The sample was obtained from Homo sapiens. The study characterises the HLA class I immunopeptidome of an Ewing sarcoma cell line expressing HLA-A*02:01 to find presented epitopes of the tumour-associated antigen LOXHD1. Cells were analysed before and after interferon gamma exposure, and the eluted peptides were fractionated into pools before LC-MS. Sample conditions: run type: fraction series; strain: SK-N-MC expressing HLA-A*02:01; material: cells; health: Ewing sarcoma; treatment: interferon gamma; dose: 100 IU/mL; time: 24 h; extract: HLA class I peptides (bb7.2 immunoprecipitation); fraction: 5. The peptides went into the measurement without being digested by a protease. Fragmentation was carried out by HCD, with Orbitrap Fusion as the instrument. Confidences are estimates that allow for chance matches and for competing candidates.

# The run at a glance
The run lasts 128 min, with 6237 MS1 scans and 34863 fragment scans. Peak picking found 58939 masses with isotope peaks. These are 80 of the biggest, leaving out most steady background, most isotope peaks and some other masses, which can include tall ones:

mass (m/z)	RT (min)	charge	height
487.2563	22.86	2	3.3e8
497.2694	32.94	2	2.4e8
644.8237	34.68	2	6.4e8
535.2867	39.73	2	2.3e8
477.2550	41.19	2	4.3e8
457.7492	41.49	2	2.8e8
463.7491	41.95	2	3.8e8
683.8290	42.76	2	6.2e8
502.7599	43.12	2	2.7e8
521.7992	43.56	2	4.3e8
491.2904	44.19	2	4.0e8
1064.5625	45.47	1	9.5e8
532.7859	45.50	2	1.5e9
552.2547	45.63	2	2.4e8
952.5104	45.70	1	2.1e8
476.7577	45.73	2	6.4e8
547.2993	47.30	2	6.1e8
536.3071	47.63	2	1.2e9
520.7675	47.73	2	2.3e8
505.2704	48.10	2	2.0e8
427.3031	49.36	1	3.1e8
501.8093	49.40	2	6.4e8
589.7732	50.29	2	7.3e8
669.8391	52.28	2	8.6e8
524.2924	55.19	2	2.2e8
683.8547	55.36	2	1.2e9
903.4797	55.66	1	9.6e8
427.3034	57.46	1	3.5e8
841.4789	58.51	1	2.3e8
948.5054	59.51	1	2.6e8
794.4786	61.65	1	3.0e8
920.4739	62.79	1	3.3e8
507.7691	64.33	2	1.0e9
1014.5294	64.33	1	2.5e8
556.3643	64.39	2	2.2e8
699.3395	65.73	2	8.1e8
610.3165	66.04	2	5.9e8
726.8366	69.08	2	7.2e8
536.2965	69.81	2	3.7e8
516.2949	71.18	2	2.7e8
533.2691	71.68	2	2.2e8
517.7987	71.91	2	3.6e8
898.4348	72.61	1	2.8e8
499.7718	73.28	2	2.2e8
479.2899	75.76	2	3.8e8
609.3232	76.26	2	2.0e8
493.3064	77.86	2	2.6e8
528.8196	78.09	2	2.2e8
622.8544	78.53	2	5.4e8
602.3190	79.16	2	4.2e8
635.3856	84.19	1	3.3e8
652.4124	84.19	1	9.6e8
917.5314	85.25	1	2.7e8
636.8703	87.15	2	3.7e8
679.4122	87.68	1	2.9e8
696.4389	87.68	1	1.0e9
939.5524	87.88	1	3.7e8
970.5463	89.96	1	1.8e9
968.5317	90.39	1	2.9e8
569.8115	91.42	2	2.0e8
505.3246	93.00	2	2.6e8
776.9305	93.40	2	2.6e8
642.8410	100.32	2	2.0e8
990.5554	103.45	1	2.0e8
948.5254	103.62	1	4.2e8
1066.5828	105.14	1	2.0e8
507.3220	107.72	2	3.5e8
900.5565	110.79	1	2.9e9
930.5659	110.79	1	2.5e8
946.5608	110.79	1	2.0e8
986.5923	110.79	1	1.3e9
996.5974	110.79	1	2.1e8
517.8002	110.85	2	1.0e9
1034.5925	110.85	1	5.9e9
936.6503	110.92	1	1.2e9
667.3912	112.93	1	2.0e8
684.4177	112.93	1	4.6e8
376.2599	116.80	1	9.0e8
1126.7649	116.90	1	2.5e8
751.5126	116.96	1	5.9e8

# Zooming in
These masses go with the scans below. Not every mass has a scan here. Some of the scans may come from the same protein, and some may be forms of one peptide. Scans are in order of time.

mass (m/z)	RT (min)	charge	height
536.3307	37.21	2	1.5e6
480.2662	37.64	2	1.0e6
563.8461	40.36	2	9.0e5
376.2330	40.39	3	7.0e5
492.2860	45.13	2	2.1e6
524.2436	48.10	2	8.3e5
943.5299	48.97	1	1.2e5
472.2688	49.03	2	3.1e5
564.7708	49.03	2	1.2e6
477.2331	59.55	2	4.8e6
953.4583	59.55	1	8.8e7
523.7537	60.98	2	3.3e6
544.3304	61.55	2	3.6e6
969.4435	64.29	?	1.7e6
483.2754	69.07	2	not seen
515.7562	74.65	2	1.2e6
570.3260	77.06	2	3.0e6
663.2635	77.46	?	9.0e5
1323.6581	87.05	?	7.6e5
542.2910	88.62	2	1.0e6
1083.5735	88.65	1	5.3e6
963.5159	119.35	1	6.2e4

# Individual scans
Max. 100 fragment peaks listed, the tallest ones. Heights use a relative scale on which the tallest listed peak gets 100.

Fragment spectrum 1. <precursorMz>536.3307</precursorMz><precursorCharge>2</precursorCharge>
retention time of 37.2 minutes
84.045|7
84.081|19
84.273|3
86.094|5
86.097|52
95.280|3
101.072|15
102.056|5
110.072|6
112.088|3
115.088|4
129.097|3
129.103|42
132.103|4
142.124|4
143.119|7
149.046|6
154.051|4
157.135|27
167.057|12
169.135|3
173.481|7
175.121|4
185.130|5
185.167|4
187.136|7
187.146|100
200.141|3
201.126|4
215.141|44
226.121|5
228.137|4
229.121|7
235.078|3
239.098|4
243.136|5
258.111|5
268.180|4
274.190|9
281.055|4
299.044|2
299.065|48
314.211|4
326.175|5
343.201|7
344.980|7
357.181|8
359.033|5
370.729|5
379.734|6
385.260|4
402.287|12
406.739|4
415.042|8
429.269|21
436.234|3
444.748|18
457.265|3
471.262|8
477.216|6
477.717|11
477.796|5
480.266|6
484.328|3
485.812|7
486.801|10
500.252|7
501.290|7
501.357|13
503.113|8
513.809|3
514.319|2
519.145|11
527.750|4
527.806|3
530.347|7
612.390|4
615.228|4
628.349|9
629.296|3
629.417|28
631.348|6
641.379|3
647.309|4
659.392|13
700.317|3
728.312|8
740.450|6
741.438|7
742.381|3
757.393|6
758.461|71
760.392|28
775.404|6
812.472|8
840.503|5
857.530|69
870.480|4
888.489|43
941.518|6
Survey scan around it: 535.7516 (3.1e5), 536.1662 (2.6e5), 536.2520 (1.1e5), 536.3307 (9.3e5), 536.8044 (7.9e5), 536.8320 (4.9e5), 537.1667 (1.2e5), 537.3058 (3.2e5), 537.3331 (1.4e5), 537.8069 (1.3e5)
Top hit: TLVEQVKRV
Probability correct: 0.99
Also possible: none close
Source protein: Serine/Arginine-related protein 53 (RSRC1, Q96IZ7)
Annotation: 274.190 -> y2 | 402.287 -> y3 | 501.357 -> y4 | 629.417 -> y5 | 758.461 -> y6 | 379.734 -> y6^2 | 857.530 -> y7 | 429.269 -> y7^2 | 485.812 -> y8^2 | 215.141 -> b2 | 314.211 -> b3 | 477.796 -> b8^2 | 385.260 -> y3-17 | 484.328 -> y4-17 | 612.390 -> y5-17 | 740.450 -> y6-18 | 741.438 -> y6-17 | 370.729 -> y6-18^2 | 840.503 -> y7-17 | 187.146 -> a2 | 200.141 -> internal-QV-28 | 201.126 -> internal-VE-28 | 228.137 -> internal-QV | 229.121 -> internal-VE | 258.111 -> internal-EQ | 357.181 -> internal-VEQ | 84.045 -> imm. E-18 | 84.081 -> imm. K-17 | 86.097 -> imm. L/I | 101.072 -> imm. Q | 102.056 -> imm. E | 112.088 -> imm. R-17
Probably mixed in: ALKERVDEL (2+), giving 132.103 -> y1 | 185.130 -> b2 | 631.348 -> y5 | 760.392 -> y6 | 812.472 -> b7 | 888.489 -> y7 | 941.518 -> b8

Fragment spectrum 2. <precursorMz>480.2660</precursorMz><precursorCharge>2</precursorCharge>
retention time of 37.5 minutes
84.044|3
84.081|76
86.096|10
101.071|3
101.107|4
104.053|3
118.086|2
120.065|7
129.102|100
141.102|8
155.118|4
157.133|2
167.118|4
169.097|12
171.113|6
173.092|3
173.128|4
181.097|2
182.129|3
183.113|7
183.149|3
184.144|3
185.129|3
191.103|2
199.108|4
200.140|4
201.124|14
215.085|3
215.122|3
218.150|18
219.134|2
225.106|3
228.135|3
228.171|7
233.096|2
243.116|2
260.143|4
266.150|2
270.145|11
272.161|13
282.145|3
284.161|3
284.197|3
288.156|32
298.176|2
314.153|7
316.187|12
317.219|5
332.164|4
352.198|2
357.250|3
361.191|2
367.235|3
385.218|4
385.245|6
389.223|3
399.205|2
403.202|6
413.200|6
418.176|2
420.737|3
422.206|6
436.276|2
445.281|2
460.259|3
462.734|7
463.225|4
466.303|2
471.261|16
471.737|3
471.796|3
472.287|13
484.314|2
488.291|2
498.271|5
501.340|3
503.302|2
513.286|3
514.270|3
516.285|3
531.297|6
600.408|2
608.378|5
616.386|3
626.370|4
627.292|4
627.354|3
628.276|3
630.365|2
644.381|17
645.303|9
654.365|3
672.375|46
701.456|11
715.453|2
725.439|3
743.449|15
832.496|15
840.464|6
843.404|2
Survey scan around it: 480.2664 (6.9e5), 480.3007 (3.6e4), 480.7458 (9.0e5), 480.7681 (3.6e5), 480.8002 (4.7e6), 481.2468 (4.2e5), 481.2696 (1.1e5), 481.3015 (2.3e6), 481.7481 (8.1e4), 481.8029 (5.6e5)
Top hit: KM(+15.99)LPSVPAT
Probability correct: 0.95
Also possible: none close
Source protein: Zinc finger MYM-type protein 4 (ZMYM4, Q5VZL5)
Annotation: 120.065 -> y1 | 191.103 -> y2 | 288.156 -> y3 | 389.223 -> b3 | 672.375 -> b6 | 385.218 -> b7^2 | 840.464 -> b8 | 420.737 -> b8^2 | 173.092 -> y2-18 | 270.145 -> y3-18 | 608.378 -> b6-64 | 654.365 -> b6-18 | 101.107 -> a1 | 471.261 -> precursor-18^2 | 266.150 -> internal-PSV-18 | 284.161 -> internal-PSV | 298.176 -> internal-LPS | 84.081 -> imm. K-17 | 86.096 -> imm. L/I | 104.053 -> imm. M
Probably mixed in: KMTVAIVKA (2+), giving 218.150 -> y2 | 260.143 -> b2 | 317.219 -> y3 | 361.191 -> b3 | 460.259 -> b4 | 501.340 -> y5 | 531.297 -> b5 | 600.408 -> y6 | 644.381 -> b6 | 701.456 -> y7 | 743.449 -> b7 | 832.496 -> y8

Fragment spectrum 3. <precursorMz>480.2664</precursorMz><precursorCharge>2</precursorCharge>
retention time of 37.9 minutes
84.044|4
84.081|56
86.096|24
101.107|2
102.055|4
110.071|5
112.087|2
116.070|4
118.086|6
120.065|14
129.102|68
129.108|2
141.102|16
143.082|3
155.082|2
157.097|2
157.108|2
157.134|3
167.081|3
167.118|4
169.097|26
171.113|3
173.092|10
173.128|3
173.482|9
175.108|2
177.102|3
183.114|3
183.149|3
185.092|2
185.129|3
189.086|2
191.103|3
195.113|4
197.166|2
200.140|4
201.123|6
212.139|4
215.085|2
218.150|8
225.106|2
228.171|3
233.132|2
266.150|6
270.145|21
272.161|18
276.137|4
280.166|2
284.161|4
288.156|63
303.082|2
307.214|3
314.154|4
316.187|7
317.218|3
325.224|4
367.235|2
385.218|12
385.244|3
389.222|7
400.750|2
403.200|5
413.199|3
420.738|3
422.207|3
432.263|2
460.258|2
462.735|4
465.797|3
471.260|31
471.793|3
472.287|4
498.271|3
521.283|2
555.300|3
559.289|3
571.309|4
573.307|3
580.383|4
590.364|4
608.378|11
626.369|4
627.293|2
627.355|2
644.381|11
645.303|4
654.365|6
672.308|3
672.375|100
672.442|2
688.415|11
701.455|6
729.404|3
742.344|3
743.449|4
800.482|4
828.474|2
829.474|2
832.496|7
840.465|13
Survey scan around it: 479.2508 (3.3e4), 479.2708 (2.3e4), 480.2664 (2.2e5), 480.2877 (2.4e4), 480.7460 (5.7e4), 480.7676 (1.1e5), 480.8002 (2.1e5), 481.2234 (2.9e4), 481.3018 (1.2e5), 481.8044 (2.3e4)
Same precursor as scan 2 and at about the same time. The peaks in common include that scan's b3, b6, b7^2, b8, b8^2, y1, y2 and y3.
Top hit: KM(+15.99)LPSVPAT
Probability correct: 0.99
Also possible: none close
Source protein: Zinc finger MYM-type protein 4 (ZMYM4, Q5VZL5)
Annotation: 120.065 -> y1 | 191.103 -> y2 | 288.156 -> y3 | 571.309 -> y6 | 276.137 -> b2 | 389.222 -> b3 | 573.307 -> b5 | 672.375 -> b6 | 385.218 -> b7^2 | 840.465 -> b8 | 420.738 -> b8^2 | 102.055 -> y1-18 | 173.092 -> y2-18 | 270.145 -> y3-18 | 212.139 -> b2-64 | 325.224 -> b3-64 | 555.300 -> b5-18 | 608.378 -> b6-64 | 654.365 -> b6-18 | 101.107 -> a1 | 471.260 -> precursor-18^2 | 141.102 -> internal-PA-28 | 157.097 -> internal-PS-28 | 167.081 -> internal-PS-18 | 169.097 -> internal-PA | 185.092 -> internal-PS | 266.150 -> internal-PSV-18 | 284.161 -> internal-PSV | 84.081 -> imm. K-17 | 86.096 -> imm. L/I
Probably mixed in: KMTVAIVKA (2+), giving 218.150 -> y2 | 317.218 -> y3 | 460.258 -> b4 | 644.381 -> b6 | 701.455 -> y7 | 743.449 -> b7 | 832.496 -> y8

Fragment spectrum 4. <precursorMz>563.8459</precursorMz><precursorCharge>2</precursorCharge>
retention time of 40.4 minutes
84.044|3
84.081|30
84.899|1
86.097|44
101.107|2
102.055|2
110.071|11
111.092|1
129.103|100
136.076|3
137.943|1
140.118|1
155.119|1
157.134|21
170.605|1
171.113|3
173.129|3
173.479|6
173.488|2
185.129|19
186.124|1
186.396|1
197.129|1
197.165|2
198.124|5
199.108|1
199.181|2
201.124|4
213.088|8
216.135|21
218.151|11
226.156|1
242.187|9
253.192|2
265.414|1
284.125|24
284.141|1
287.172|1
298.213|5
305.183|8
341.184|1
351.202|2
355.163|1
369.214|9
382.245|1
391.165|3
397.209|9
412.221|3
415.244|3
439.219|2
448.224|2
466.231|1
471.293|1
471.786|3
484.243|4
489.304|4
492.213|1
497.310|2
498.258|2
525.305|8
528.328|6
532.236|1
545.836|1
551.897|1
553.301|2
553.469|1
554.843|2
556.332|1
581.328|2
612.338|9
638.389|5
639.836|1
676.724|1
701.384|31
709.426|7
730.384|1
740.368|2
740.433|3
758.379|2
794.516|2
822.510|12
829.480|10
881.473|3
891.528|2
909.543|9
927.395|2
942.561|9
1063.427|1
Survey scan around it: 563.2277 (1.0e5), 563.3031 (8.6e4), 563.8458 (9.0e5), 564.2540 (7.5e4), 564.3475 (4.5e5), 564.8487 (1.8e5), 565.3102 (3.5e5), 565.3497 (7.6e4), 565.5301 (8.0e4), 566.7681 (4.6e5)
Top hit: ALIKPDAISKA
Probability correct: 0.99
Also possible: none close
Source protein: Nucleoside diphosphate kinase homolog 7 (NME7, Q9Y5B8)
Annotation: 218.151 -> y2 | 305.183 -> y3 | 489.304 -> y5 | 701.384 -> y7 | 829.480 -> y8 | 415.244 -> y8^2 | 942.561 -> y9 | 471.786 -> y9^2 | 528.328 -> y10^2 | 185.129 -> b2 | 298.213 -> b3 | 638.389 -> b6 | 709.426 -> b7 | 822.510 -> b8 | 909.543 -> b9 | 201.124 -> y2-17 | 287.172 -> y3-18 | 471.293 -> y5-18 | 891.528 -> b9-18 | 157.134 -> a2 | 794.516 -> a8 | 554.843 -> precursor-18^2 | 284.125 -> internal-PDA | 341.184 -> internal-KPD | 397.209 -> internal-PDAI | 412.221 -> internal-KPDA | 484.243 -> internal-PDAIS | 612.338 -> internal-PDAISK | 84.081 -> imm. K-17 | 86.097 -> imm. L/I | 101.107 -> imm. K

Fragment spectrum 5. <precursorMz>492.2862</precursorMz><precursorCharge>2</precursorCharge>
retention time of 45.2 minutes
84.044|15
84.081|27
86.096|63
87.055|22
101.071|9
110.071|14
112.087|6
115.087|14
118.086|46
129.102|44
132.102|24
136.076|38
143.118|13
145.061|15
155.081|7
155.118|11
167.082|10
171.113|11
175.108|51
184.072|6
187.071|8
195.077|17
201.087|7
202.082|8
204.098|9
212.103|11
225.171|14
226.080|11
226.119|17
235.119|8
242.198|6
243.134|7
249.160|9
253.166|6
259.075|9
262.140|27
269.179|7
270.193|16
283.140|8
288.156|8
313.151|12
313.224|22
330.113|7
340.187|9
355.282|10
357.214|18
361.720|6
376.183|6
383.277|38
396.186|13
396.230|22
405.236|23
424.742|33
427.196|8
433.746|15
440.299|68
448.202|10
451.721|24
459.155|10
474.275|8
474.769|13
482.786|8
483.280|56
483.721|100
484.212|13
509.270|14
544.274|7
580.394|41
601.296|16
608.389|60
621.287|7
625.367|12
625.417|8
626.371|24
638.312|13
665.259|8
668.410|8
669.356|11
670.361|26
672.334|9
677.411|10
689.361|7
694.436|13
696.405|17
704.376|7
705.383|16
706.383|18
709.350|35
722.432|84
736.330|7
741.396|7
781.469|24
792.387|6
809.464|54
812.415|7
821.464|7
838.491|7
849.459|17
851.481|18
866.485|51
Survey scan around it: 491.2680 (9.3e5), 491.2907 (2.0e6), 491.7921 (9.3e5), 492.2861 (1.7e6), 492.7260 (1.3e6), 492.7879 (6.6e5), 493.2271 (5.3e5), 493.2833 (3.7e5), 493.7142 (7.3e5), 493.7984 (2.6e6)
Top hit: RLLGPANSGV
Probability correct: 0.99
Also possible: none close
Source protein: Nucleoside diphosphate kinase homolog 7 (NME7, Q9Y5B8)
Annotation: 118.086 -> y1 | 175.108 -> y2 | 262.140 -> y3 | 376.183 -> y4 | 544.274 -> y6 | 601.296 -> y7 | 270.193 -> b2 | 383.277 -> b3 | 440.299 -> b4 | 269.179 -> b5^2 | 608.389 -> b6 | 722.432 -> b7 | 361.720 -> b7^2 | 809.464 -> b8 | 405.236 -> b8^2 | 866.485 -> b9 | 433.746 -> b9^2 | 253.166 -> b2-17 | 396.230 -> b8-18^2 | 849.459 -> b9-17 | 424.742 -> b9-18^2 | 242.198 -> a2 | 355.282 -> a3 | 580.394 -> a6 | 694.436 -> a7 | 781.469 -> a8 | 838.491 -> a9 | 483.280 -> precursor-18^2 | 143.118 -> internal-LG-28 | 145.061 -> internal-SG | 155.081 -> internal-GP | 171.113 -> internal-LG | 184.072 -> internal-NS-18 | 202.082 -> internal-NS | 226.119 -> internal-GPA | 283.140 -> internal-PAN | 427.196 -> internal-PANSG | 86.096 -> imm. L/I | 87.055 -> imm. N | 112.087 -> imm. R-17
Probably mixed in: KIAPNTPQL (2+), giving 132.102 -> y1 | 313.224 -> b3 | 357.214 -> y3 | 625.367 -> b6 | 669.356 -> y6

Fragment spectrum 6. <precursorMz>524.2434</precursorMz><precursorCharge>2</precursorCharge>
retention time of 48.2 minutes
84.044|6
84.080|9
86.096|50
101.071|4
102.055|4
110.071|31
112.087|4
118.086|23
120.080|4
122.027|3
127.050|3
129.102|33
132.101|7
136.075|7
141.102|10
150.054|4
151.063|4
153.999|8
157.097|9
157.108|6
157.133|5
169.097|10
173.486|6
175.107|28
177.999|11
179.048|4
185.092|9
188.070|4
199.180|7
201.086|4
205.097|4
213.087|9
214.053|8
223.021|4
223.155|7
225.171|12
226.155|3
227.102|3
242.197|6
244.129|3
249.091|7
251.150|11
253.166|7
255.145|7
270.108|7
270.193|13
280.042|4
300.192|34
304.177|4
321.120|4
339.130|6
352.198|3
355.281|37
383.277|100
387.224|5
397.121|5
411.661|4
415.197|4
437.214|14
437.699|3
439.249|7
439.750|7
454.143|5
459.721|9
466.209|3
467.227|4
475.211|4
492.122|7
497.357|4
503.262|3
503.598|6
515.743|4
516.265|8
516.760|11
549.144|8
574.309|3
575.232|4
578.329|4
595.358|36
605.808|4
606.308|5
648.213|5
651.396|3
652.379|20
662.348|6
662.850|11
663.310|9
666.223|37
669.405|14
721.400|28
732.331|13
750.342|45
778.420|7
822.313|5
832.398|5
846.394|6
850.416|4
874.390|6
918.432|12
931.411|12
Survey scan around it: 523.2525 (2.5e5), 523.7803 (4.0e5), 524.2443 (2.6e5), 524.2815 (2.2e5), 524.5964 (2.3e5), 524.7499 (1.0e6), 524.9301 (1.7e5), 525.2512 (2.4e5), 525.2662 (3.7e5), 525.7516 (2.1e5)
Top hit: unassigned

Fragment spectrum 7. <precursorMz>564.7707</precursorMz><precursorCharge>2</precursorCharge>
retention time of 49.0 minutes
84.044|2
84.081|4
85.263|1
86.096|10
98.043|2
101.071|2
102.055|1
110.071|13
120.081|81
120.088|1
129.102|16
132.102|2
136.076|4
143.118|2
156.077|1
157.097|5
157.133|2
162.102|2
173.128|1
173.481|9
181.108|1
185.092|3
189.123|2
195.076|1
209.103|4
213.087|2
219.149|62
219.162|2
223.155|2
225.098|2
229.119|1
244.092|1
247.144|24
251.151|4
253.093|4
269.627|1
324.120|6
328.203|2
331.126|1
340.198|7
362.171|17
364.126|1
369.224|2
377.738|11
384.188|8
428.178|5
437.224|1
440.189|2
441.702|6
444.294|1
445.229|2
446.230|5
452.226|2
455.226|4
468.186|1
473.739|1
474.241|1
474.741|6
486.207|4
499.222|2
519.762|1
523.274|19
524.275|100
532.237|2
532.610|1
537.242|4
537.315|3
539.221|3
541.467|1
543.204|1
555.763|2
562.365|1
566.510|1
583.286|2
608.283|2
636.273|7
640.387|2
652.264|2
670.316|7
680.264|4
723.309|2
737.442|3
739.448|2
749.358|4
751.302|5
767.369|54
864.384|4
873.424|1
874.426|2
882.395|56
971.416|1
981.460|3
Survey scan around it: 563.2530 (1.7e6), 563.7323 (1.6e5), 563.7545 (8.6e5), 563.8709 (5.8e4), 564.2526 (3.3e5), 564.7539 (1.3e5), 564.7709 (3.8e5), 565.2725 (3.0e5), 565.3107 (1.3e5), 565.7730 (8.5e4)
Top hit: FVDPSQDHAL
Probability correct: 0.99
Also possible: none close
Source protein: Afadin (AFDN, P55196)
Annotation: 132.102 -> y1 | 340.198 -> y3 | 455.226 -> y4 | 583.286 -> y5 | 670.316 -> y6 | 767.369 -> y7 | 384.188 -> y7^2 | 882.395 -> y8 | 441.702 -> y8^2 | 981.460 -> y9 | 247.144 -> b2 | 362.171 -> b3 | 499.222 -> b9^2 | 749.358 -> y7-18 | 864.384 -> y8-18 | 219.149 -> a2 | 555.763 -> precursor-18^2 | 157.097 -> internal-PS-28 | 181.108 -> internal-HA-28 | 185.092 -> internal-PS | 209.103 -> internal-HA | 213.087 -> internal-DP | 225.098 -> internal-DH-28 | 244.092 -> internal-QD | 253.093 -> internal-DH | 331.126 -> internal-SQD | 428.178 -> internal-DPSQ | 468.186 -> internal-SQDH | 636.273 -> internal-PSQDHA | 84.044 -> imm. Q-17 | 86.096 -> imm. L/I | 101.071 -> imm. Q | 110.071 -> imm. H | 120.081 -> imm. F

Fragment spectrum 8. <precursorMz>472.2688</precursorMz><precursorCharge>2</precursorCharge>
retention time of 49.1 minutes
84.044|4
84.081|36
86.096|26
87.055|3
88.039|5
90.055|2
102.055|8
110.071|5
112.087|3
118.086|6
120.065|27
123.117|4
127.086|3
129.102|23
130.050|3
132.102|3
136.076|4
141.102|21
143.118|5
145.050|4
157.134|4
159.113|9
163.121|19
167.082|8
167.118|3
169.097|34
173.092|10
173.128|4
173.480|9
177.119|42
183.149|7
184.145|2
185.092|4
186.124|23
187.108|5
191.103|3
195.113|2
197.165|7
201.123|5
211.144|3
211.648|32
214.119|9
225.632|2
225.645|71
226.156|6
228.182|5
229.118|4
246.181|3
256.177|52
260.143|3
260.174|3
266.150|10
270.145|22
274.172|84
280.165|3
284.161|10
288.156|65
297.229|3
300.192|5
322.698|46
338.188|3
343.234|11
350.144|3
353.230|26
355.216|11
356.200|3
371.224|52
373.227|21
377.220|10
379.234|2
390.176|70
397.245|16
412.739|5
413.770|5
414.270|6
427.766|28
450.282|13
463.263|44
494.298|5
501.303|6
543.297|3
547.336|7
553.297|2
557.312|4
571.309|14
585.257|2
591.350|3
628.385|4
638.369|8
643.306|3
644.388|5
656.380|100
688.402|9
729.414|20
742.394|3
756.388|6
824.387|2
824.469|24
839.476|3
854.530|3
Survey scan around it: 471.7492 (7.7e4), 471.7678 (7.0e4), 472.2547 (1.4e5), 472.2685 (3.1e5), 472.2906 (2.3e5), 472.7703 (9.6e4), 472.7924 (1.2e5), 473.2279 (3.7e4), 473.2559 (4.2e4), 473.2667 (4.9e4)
Against scan 2, this peptide measures about 15.99 Da lighter. Recurring here: that scan's y1, y2 and y3. Moved by the same mass, divided by the ion's charge: that scan's b3 to 373.227, b6 to 656.380, b7^2 to 377.220, b8 to 824.469, b8^2 to 412.739.
Top hit: KMLPSVPAT
Probability correct: 0.99
Also possible: none close
Source protein: Zinc finger MYM-type protein 4 (ZMYM4, Q5VZL5)
Annotation: 120.065 -> y1 | 191.103 -> y2 | 288.156 -> y3 | 571.309 -> y6 | 260.143 -> b2 | 373.227 -> b3 | 557.312 -> b5 | 656.380 -> b6 | 377.220 -> b7^2 | 824.469 -> b8 | 412.739 -> b8^2 | 102.055 -> y1-18 | 173.092 -> y2-18 | 270.145 -> y3-18 | 553.297 -> y6-18 | 355.216 -> b3-18 | 356.200 -> b3-17 | 638.369 -> b6-18 | 628.385 -> a6 | 463.263 -> precursor-18^2 | 266.150 -> internal-PSV-18 | 284.161 -> internal-PSV | 397.245 -> internal-LPSV | 84.081 -> imm. K-17 | 86.096 -> imm. L/I
Probably mixed in: NVDISAPKV (2+), giving 118.086 -> y1 | 214.119 -> b2 | 246.181 -> y2 | 343.234 -> y3 | 414.270 -> y4 | 501.303 -> y5 | 729.414 -> y7

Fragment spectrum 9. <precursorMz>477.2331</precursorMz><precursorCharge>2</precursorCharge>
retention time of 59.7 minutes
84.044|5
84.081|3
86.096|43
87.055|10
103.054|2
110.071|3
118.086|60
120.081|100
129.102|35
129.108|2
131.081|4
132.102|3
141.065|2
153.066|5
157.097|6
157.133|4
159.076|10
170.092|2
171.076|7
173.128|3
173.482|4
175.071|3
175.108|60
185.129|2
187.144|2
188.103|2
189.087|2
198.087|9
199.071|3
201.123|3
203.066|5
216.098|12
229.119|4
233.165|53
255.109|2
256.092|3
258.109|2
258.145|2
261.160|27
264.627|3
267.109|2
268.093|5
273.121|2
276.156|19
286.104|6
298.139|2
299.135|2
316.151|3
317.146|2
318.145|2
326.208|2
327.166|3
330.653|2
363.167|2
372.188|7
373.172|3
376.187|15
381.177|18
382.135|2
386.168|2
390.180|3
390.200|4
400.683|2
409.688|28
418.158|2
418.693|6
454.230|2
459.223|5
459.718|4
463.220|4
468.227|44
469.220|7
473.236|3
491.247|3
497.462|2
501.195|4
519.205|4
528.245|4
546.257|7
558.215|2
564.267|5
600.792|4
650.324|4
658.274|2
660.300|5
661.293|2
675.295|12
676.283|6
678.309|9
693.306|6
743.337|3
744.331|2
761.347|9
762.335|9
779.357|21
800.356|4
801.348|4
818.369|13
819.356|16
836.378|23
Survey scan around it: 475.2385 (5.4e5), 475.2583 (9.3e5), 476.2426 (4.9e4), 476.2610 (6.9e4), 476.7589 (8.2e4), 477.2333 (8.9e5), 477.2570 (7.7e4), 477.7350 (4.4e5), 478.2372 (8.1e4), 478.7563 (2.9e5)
Top hit: FLDSTNTGV
Probability correct: 0.99
Also possible: none close
Source protein: Probable tRNA methyltransferase 9B (TRMT9B, Q9P272)
Annotation: 118.086 -> y1 | 175.108 -> y2 | 276.156 -> y3 | 390.200 -> y4 | 491.247 -> y5 | 693.306 -> y7 | 261.160 -> b2 | 376.187 -> b3 | 463.220 -> b4 | 564.267 -> b5 | 678.309 -> b6 | 779.357 -> b7 | 836.378 -> b8 | 157.097 -> y2-18 | 258.145 -> y3-18 | 372.188 -> y4-18 | 373.172 -> y4-17 | 473.236 -> y5-18 | 675.295 -> y7-18 | 676.283 -> y7-17 | 546.257 -> b5-18 | 660.300 -> b6-18 | 761.347 -> b7-18 | 762.335 -> b7-17 | 818.369 -> b8-18 | 819.356 -> b8-17 | 233.165 -> a2 | 468.227 -> precursor-18^2 | 131.081 -> internal-TG-28 | 141.065 -> internal-TG-18 | 159.076 -> internal-TG | 171.076 -> internal-ST-18 | 175.071 -> internal-DS-28 | 188.103 -> internal-TN-28 | 189.087 -> internal-ST | 198.087 -> internal-TN-18 | 201.123 -> internal-LD-28 | 203.066 -> internal-DS | 216.098 -> internal-TN | 229.119 -> internal-LD | 255.109 -> internal-NTG-18 | 273.121 -> internal-NTG | 298.139 -> internal-LDS-18 | 299.135 -> internal-TNT-18 | 316.151 -> internal-LDS | 317.146 -> internal-TNT | 418.158 -> internal-DSTN | 86.096 -> imm. L/I | 87.055 -> imm. N | 120.081 -> imm. F

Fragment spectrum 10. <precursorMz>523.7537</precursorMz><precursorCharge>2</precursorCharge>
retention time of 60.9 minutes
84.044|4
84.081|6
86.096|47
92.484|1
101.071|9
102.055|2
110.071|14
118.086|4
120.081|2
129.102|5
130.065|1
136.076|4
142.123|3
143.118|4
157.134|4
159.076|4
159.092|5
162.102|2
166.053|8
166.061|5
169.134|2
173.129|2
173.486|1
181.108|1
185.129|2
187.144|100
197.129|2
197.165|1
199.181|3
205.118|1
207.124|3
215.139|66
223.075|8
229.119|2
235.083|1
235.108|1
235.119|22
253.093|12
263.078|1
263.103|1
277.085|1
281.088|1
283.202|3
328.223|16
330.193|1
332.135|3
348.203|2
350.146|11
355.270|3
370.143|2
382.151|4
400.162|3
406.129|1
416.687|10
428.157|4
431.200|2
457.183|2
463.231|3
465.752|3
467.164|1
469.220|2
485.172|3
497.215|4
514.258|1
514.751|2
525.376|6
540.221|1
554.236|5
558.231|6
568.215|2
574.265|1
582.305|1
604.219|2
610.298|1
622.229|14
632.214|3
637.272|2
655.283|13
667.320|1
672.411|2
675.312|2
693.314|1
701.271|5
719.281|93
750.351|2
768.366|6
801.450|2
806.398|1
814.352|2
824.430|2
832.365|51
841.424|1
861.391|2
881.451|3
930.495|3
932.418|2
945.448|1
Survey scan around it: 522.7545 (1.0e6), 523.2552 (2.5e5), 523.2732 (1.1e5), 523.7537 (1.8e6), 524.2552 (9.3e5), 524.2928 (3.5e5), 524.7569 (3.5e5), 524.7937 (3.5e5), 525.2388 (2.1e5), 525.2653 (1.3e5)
Top hit: TLIPHDFGM(+15.99)
Probability correct: 0.99
Also possible: none close
Source protein: Poly [ADP-ribose] polymerase 1 (PARP1, P09874)
Annotation: 166.053 -> y1 | 223.075 -> y2 | 370.143 -> y3 | 485.172 -> y4 | 622.229 -> y5 | 719.281 -> y6 | 832.365 -> y7 | 416.687 -> y7^2 | 945.448 -> y8 | 215.139 -> b2 | 328.223 -> b3 | 824.430 -> b7 | 881.451 -> b8 | 102.055 -> y1-64 | 159.076 -> y2-64 | 467.164 -> y4-18 | 558.231 -> y5-64 | 604.219 -> y5-18 | 655.283 -> y6-64 | 701.271 -> y6-18 | 768.366 -> y7-64 | 814.352 -> y7-18 | 197.129 -> b2-18 | 187.144 -> a2 | 514.751 -> precursor-18^2 | 207.124 -> internal-PH-28 | 235.108 -> internal-DF-28 | 235.119 -> internal-PH | 253.093 -> internal-HD | 263.103 -> internal-DF | 348.203 -> internal-IPH | 350.146 -> internal-PHD | 400.162 -> internal-HDF | 457.183 -> internal-HDFG | 463.231 -> internal-IPHD | 497.215 -> internal-PHDF | 554.236 -> internal-PHDFG | 86.096 -> imm. L/I | 110.071 -> imm. H | 120.081 -> imm. F
Probably mixed in: KIIGIM(+15.99)EEV (2+), giving 118.086 -> y1 | 355.270 -> b3 | 525.376 -> b5 | 672.411 -> b6 | 693.314 -> y6 | 801.450 -> b7 | 806.398 -> y7 | 930.495 -> b8

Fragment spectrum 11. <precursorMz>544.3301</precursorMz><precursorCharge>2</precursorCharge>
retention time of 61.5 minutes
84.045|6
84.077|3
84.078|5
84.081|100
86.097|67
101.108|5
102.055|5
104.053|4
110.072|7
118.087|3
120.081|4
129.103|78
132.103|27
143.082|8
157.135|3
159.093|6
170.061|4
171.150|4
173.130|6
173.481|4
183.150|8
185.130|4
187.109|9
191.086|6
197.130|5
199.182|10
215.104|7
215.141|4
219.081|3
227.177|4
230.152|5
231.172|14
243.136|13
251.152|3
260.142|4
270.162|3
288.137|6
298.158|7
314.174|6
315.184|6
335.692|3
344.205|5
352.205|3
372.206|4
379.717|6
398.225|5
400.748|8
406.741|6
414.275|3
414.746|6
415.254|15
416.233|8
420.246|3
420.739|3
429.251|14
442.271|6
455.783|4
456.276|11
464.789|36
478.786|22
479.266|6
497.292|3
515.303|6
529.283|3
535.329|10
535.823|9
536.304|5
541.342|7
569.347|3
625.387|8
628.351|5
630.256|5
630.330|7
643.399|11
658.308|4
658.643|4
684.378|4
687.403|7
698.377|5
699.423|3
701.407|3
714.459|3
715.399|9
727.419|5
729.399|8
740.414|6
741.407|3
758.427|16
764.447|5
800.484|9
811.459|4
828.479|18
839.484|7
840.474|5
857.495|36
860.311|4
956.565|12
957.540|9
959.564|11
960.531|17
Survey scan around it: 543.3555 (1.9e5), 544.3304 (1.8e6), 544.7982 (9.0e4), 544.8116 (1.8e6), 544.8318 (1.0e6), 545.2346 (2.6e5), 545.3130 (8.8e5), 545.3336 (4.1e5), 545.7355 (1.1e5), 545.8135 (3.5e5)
Top hit: KTWKVDVVL
Probability correct: 0.99
Also possible: none close
Source protein: pre-rRNA 2'-O-ribose RNA methyltransferase FTSJ3 (FTSJ3, Q8IY81)
Annotation: 132.103 -> y1 | 231.172 -> y2 | 959.564 -> y8 | 230.152 -> b2 | 416.233 -> b3 | 643.399 -> b5 | 758.427 -> b6 | 379.717 -> b6^2 | 857.495 -> b7 | 429.251 -> b7^2 | 956.565 -> b8 | 478.786 -> b8^2 | 398.225 -> b3-18 | 625.387 -> b5-18 | 740.414 -> b6-18 | 839.484 -> b7-18 | 840.474 -> b7-17 | 420.246 -> b7-18^2 | 420.739 -> b7-17^2 | 101.108 -> a1 | 535.329 -> precursor-18^2 | 535.823 -> precursor-17^2 | 314.174 -> internal-VDV | 442.271 -> internal-KVDV | 515.303 -> internal-TWKV | 529.283 -> internal-WKVD | 84.081 -> imm. K-17 | 86.097 -> imm. L/I | 159.093 -> imm. W
Probably mixed in: KMDRALLEL (2+), giving 714.459 -> y6 | 715.399 -> b6 | 828.479 -> b7 | 960.531 -> y8

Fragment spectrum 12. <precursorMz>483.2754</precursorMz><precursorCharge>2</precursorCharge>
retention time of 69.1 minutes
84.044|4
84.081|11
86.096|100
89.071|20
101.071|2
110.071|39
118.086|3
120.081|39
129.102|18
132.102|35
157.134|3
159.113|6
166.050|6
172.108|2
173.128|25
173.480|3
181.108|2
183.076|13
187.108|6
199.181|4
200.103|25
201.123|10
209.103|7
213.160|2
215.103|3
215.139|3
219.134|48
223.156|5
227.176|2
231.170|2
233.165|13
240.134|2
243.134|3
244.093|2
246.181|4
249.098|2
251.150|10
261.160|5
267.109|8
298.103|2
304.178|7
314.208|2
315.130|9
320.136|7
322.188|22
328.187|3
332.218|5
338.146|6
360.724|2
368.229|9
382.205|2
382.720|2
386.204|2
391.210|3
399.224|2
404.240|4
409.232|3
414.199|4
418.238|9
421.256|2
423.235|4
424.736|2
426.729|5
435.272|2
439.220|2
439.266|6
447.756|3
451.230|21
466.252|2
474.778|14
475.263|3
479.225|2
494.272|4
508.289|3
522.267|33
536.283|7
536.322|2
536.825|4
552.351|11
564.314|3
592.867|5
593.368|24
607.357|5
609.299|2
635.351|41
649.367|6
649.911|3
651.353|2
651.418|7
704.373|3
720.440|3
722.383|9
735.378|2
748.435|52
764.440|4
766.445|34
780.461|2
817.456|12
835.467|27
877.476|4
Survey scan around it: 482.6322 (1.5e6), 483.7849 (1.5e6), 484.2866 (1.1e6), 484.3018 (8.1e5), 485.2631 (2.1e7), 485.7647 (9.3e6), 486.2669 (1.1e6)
Top hit: AQDVLAHLV
Probability correct: 0.99
Also possible: none close
Source protein: Afadin (AFDN, P55196)
Annotation: 118.086 -> y1 | 231.170 -> y2 | 368.229 -> y3 | 439.266 -> y4 | 552.351 -> y5 | 651.418 -> y6 | 766.445 -> y7 | 447.756 -> y8^2 | 200.103 -> b2 | 315.130 -> b3 | 414.199 -> b4 | 735.378 -> b7 | 424.736 -> b8^2 | 213.160 -> y2-18 | 421.256 -> y4-18 | 748.435 -> y7-18 | 877.476 -> y8-17 | 183.076 -> b2-17 | 298.103 -> b3-17 | 172.108 -> a2 | 386.204 -> a4 | 322.188 -> internal-LAH | 328.187 -> internal-DVL | 399.224 -> internal-DVLA | 435.272 -> internal-LAHL | 84.044 -> imm. Q-17 | 86.096 -> imm. L/I | 101.071 -> imm. Q | 110.071 -> imm. H

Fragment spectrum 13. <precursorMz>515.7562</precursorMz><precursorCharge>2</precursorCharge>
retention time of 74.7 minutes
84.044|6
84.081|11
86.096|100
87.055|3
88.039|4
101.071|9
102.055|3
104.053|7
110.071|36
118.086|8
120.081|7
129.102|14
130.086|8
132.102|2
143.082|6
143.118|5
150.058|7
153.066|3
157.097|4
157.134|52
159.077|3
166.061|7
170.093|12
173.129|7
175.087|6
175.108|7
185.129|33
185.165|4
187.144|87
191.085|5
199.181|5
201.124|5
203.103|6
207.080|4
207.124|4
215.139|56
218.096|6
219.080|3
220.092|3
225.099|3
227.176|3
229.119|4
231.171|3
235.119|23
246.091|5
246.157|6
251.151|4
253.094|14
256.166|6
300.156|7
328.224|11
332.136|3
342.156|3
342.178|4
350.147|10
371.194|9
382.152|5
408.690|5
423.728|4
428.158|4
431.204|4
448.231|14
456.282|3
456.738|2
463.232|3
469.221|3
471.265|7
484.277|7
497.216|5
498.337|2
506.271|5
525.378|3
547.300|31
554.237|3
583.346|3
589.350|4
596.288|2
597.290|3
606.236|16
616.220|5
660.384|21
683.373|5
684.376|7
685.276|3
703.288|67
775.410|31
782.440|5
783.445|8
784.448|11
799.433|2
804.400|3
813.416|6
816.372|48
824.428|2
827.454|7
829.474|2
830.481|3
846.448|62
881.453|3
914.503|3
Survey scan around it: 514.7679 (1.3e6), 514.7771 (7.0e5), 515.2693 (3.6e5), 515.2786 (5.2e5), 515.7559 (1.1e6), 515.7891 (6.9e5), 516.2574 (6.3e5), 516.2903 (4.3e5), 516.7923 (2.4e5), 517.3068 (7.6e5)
Compared with scan 10, this peptide measures about 15.99 Da lighter. The peaks in common include that scan's b2, b3, b7 and b8. Shifted by that mass: scan 10's y1 to 150.058, y2 to 207.080, y5 to 606.236, y6 to 703.288, y7 to 816.372.
Top hit: TLIPHDFGM
Probability correct: 0.99
Also possible: none close
Source protein: Poly [ADP-ribose] polymerase 1 (PARP1, P09874)
Annotation: 150.058 -> y1 | 207.080 -> y2 | 606.236 -> y5 | 703.288 -> y6 | 816.372 -> y7 | 408.690 -> y7^2 | 215.139 -> b2 | 328.224 -> b3 | 824.428 -> b7 | 881.453 -> b8 | 685.276 -> y6-18 | 187.144 -> a2 | 199.181 -> internal-LI-28 | 207.124 -> internal-PH-28 | 225.099 -> internal-HD-28 | 227.176 -> internal-LI | 235.119 -> internal-PH | 253.094 -> internal-HD | 350.147 -> internal-PHD | 463.232 -> internal-IPHD | 497.216 -> internal-PHDF | 554.237 -> internal-PHDFG | 86.096 -> imm. L/I | 88.039 -> imm. D | 104.053 -> imm. M | 110.071 -> imm. H | 120.081 -> imm. F

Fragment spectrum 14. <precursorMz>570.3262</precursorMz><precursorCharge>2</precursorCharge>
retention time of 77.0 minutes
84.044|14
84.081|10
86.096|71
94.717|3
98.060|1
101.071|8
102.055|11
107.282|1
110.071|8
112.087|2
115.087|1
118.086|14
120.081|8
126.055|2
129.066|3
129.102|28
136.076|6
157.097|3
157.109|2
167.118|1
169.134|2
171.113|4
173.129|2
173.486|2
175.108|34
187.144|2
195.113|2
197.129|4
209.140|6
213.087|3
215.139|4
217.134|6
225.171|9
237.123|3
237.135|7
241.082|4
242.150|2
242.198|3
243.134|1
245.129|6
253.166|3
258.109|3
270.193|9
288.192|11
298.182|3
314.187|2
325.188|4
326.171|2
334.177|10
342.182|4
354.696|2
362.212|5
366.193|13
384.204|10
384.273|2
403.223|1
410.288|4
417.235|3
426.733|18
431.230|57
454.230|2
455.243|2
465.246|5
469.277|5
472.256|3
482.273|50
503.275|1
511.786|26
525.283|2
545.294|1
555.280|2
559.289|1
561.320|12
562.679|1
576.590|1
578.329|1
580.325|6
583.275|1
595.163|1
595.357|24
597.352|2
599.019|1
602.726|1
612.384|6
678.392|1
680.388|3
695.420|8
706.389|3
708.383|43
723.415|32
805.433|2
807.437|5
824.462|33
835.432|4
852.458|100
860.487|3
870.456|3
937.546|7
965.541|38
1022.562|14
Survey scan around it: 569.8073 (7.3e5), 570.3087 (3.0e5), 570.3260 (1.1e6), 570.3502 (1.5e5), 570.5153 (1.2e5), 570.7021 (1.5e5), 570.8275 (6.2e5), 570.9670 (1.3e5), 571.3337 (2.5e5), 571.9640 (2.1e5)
Top hit: RLPDLQEIGV
Probability correct: 0.99
Also possible: none close
Source protein: Protocadherin-8 (PCDH8, O95206)
Annotation: 118.086 -> y1 | 175.108 -> y2 | 288.192 -> y3 | 417.235 -> y4 | 545.294 -> y5 | 870.456 -> y8 | 270.193 -> b2 | 482.273 -> b4 | 595.357 -> b5 | 298.182 -> b5^2 | 723.415 -> b6 | 362.212 -> b6^2 | 852.458 -> b7 | 426.733 -> b7^2 | 965.541 -> b8 | 1022.562 -> b9 | 511.786 -> b9^2 | 157.097 -> y2-18 | 253.166 -> b2-17 | 465.246 -> b4-17 | 578.329 -> b5-17 | 706.389 -> b6-17 | 835.432 -> b7-17 | 503.275 -> b9-17^2 | 242.198 -> a2 | 695.420 -> a6 | 824.462 -> a7 | 937.546 -> a8 | 561.320 -> precursor-18^2 | 171.113 -> internal-IG | 213.087 -> internal-PD | 215.139 -> internal-EI-28 | 242.150 -> internal-LQ | 243.134 -> internal-EI | 258.109 -> internal-QE | 326.171 -> internal-LPD | 454.230 -> internal-PDLQ | 583.275 -> internal-PDLQE | 84.044 -> imm. E-18 | 86.096 -> imm. L/I | 101.071 -> imm. Q | 102.055 -> imm. E | 112.087 -> imm. R-17

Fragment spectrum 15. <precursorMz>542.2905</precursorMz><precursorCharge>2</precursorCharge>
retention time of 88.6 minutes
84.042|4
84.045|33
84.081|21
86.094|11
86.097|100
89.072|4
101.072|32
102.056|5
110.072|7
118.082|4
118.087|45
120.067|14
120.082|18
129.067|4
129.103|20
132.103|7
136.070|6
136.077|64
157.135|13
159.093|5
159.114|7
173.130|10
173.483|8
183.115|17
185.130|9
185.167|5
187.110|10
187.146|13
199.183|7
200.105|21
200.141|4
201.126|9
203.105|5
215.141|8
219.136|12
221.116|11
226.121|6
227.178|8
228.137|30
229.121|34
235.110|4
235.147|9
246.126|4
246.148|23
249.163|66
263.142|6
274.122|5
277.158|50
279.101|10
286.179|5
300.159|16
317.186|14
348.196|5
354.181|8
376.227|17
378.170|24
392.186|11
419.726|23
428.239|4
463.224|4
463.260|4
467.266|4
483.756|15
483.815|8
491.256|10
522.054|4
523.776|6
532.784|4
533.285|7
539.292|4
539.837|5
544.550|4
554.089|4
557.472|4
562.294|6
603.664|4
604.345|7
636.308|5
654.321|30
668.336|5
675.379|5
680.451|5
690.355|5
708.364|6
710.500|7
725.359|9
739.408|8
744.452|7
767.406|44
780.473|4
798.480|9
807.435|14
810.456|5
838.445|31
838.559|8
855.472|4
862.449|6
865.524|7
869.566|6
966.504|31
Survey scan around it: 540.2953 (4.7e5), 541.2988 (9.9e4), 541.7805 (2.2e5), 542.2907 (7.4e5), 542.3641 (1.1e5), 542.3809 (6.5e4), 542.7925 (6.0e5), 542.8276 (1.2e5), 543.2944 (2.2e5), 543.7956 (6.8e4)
Top hit: YIVYDIAQV
Probability correct: 0.99
Also possible: none close
Source protein: Poly [ADP-ribose] polymerase 1 (PARP1, P09874)
Annotation: 118.087 -> y1 | 246.148 -> y2 | 317.186 -> y3 | 708.364 -> y6 | 807.435 -> y7 | 277.158 -> b2 | 376.227 -> b3 | 539.292 -> b4 | 654.321 -> b5 | 767.406 -> b6 | 838.445 -> b7 | 966.504 -> b8 | 228.137 -> y2-18 | 229.121 -> y2-17 | 300.159 -> y3-17 | 690.355 -> y6-18 | 636.308 -> b5-18 | 249.163 -> a2 | 739.408 -> a6 | 533.285 -> precursor-18^2 | 157.135 -> internal-IA-28 | 185.130 -> internal-IA | 200.105 -> internal-AQ | 235.147 -> internal-VY-28 | 263.142 -> internal-VY | 279.101 -> internal-YD | 378.170 -> internal-VYD | 392.186 -> internal-YDI | 463.224 -> internal-YDIA | 491.256 -> internal-IVYD | 84.045 -> imm. Q-17 | 86.097 -> imm. L/I | 101.072 -> imm. Q | 136.077 -> imm. Y

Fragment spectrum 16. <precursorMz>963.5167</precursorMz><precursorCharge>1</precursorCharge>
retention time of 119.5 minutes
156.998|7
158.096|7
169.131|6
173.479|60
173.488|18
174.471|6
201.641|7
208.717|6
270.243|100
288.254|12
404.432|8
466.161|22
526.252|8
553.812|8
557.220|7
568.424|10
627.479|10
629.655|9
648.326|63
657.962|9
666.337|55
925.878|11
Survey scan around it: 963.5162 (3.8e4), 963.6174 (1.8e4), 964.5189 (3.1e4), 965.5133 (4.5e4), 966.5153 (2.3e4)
Top hit: LTTGFQPSL
Probability correct: 0.40
Also possible: something unlisted, probability 0.60
Source protein: Zinc finger MYM-type protein 4 (ZMYM4, Q5VZL5), if the peptide is right
Annotation: 648.326 -> b6

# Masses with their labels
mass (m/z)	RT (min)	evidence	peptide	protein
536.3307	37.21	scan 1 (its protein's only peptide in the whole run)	TLVEQVKRV	RSRC1 (rests on one peptide)
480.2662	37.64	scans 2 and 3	KM(+15.99)LPSVPAT	ZMYM4
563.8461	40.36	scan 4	ALIKPDAISKA	NME7
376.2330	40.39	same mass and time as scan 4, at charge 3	ALIKPDAISKA	NME7
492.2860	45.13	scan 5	RLLGPANSGV	NME7
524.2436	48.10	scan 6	unassigned	-
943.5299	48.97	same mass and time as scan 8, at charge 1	KMLPSVPAT	ZMYM4
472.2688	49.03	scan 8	KMLPSVPAT	ZMYM4
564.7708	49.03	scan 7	FVDPSQDHAL	AFDN
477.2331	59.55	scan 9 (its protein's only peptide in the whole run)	FLDSTNTGV	TRMT9B (rests on one peptide)
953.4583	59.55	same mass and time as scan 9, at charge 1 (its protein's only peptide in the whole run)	FLDSTNTGV	TRMT9B (rests on one peptide)
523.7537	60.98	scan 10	TLIPHDFGM(+15.99)	PARP1
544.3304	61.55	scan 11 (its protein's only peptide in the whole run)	KTWKVDVVL	FTSJ3 (rests on one peptide)
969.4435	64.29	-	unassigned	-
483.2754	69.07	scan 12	AQDVLAHLV	AFDN
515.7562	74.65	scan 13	TLIPHDFGM	PARP1
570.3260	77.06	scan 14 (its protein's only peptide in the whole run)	RLPDLQEIGV	PCDH8 (rests on one peptide)
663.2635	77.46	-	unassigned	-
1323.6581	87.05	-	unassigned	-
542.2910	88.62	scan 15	YIVYDIAQV	PARP1
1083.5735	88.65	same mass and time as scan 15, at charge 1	YIVYDIAQV	PARP1
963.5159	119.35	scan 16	LTTGFQPSL (only a guess)	ZMYM4, if the peptide is right

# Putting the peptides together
- Scans 4 and 5: 2 peptides of Nucleoside diphosphate kinase homolog 7 (NME7, Q9Y5B8). These scans cover residues 96-106 and 174-183 of its 376 residues.
- Scans 7 and 12: 2 peptides of Afadin (AFDN, P55196). These scans cover residues 499-508 and 715-723 of its 1824 residues.
- Scans 10, 13 and 15: 2 peptides of Poly [ADP-ribose] polymerase 1 (PARP1, P09874). These scans cover residues 738-746 and 989-997 of its 1014 residues.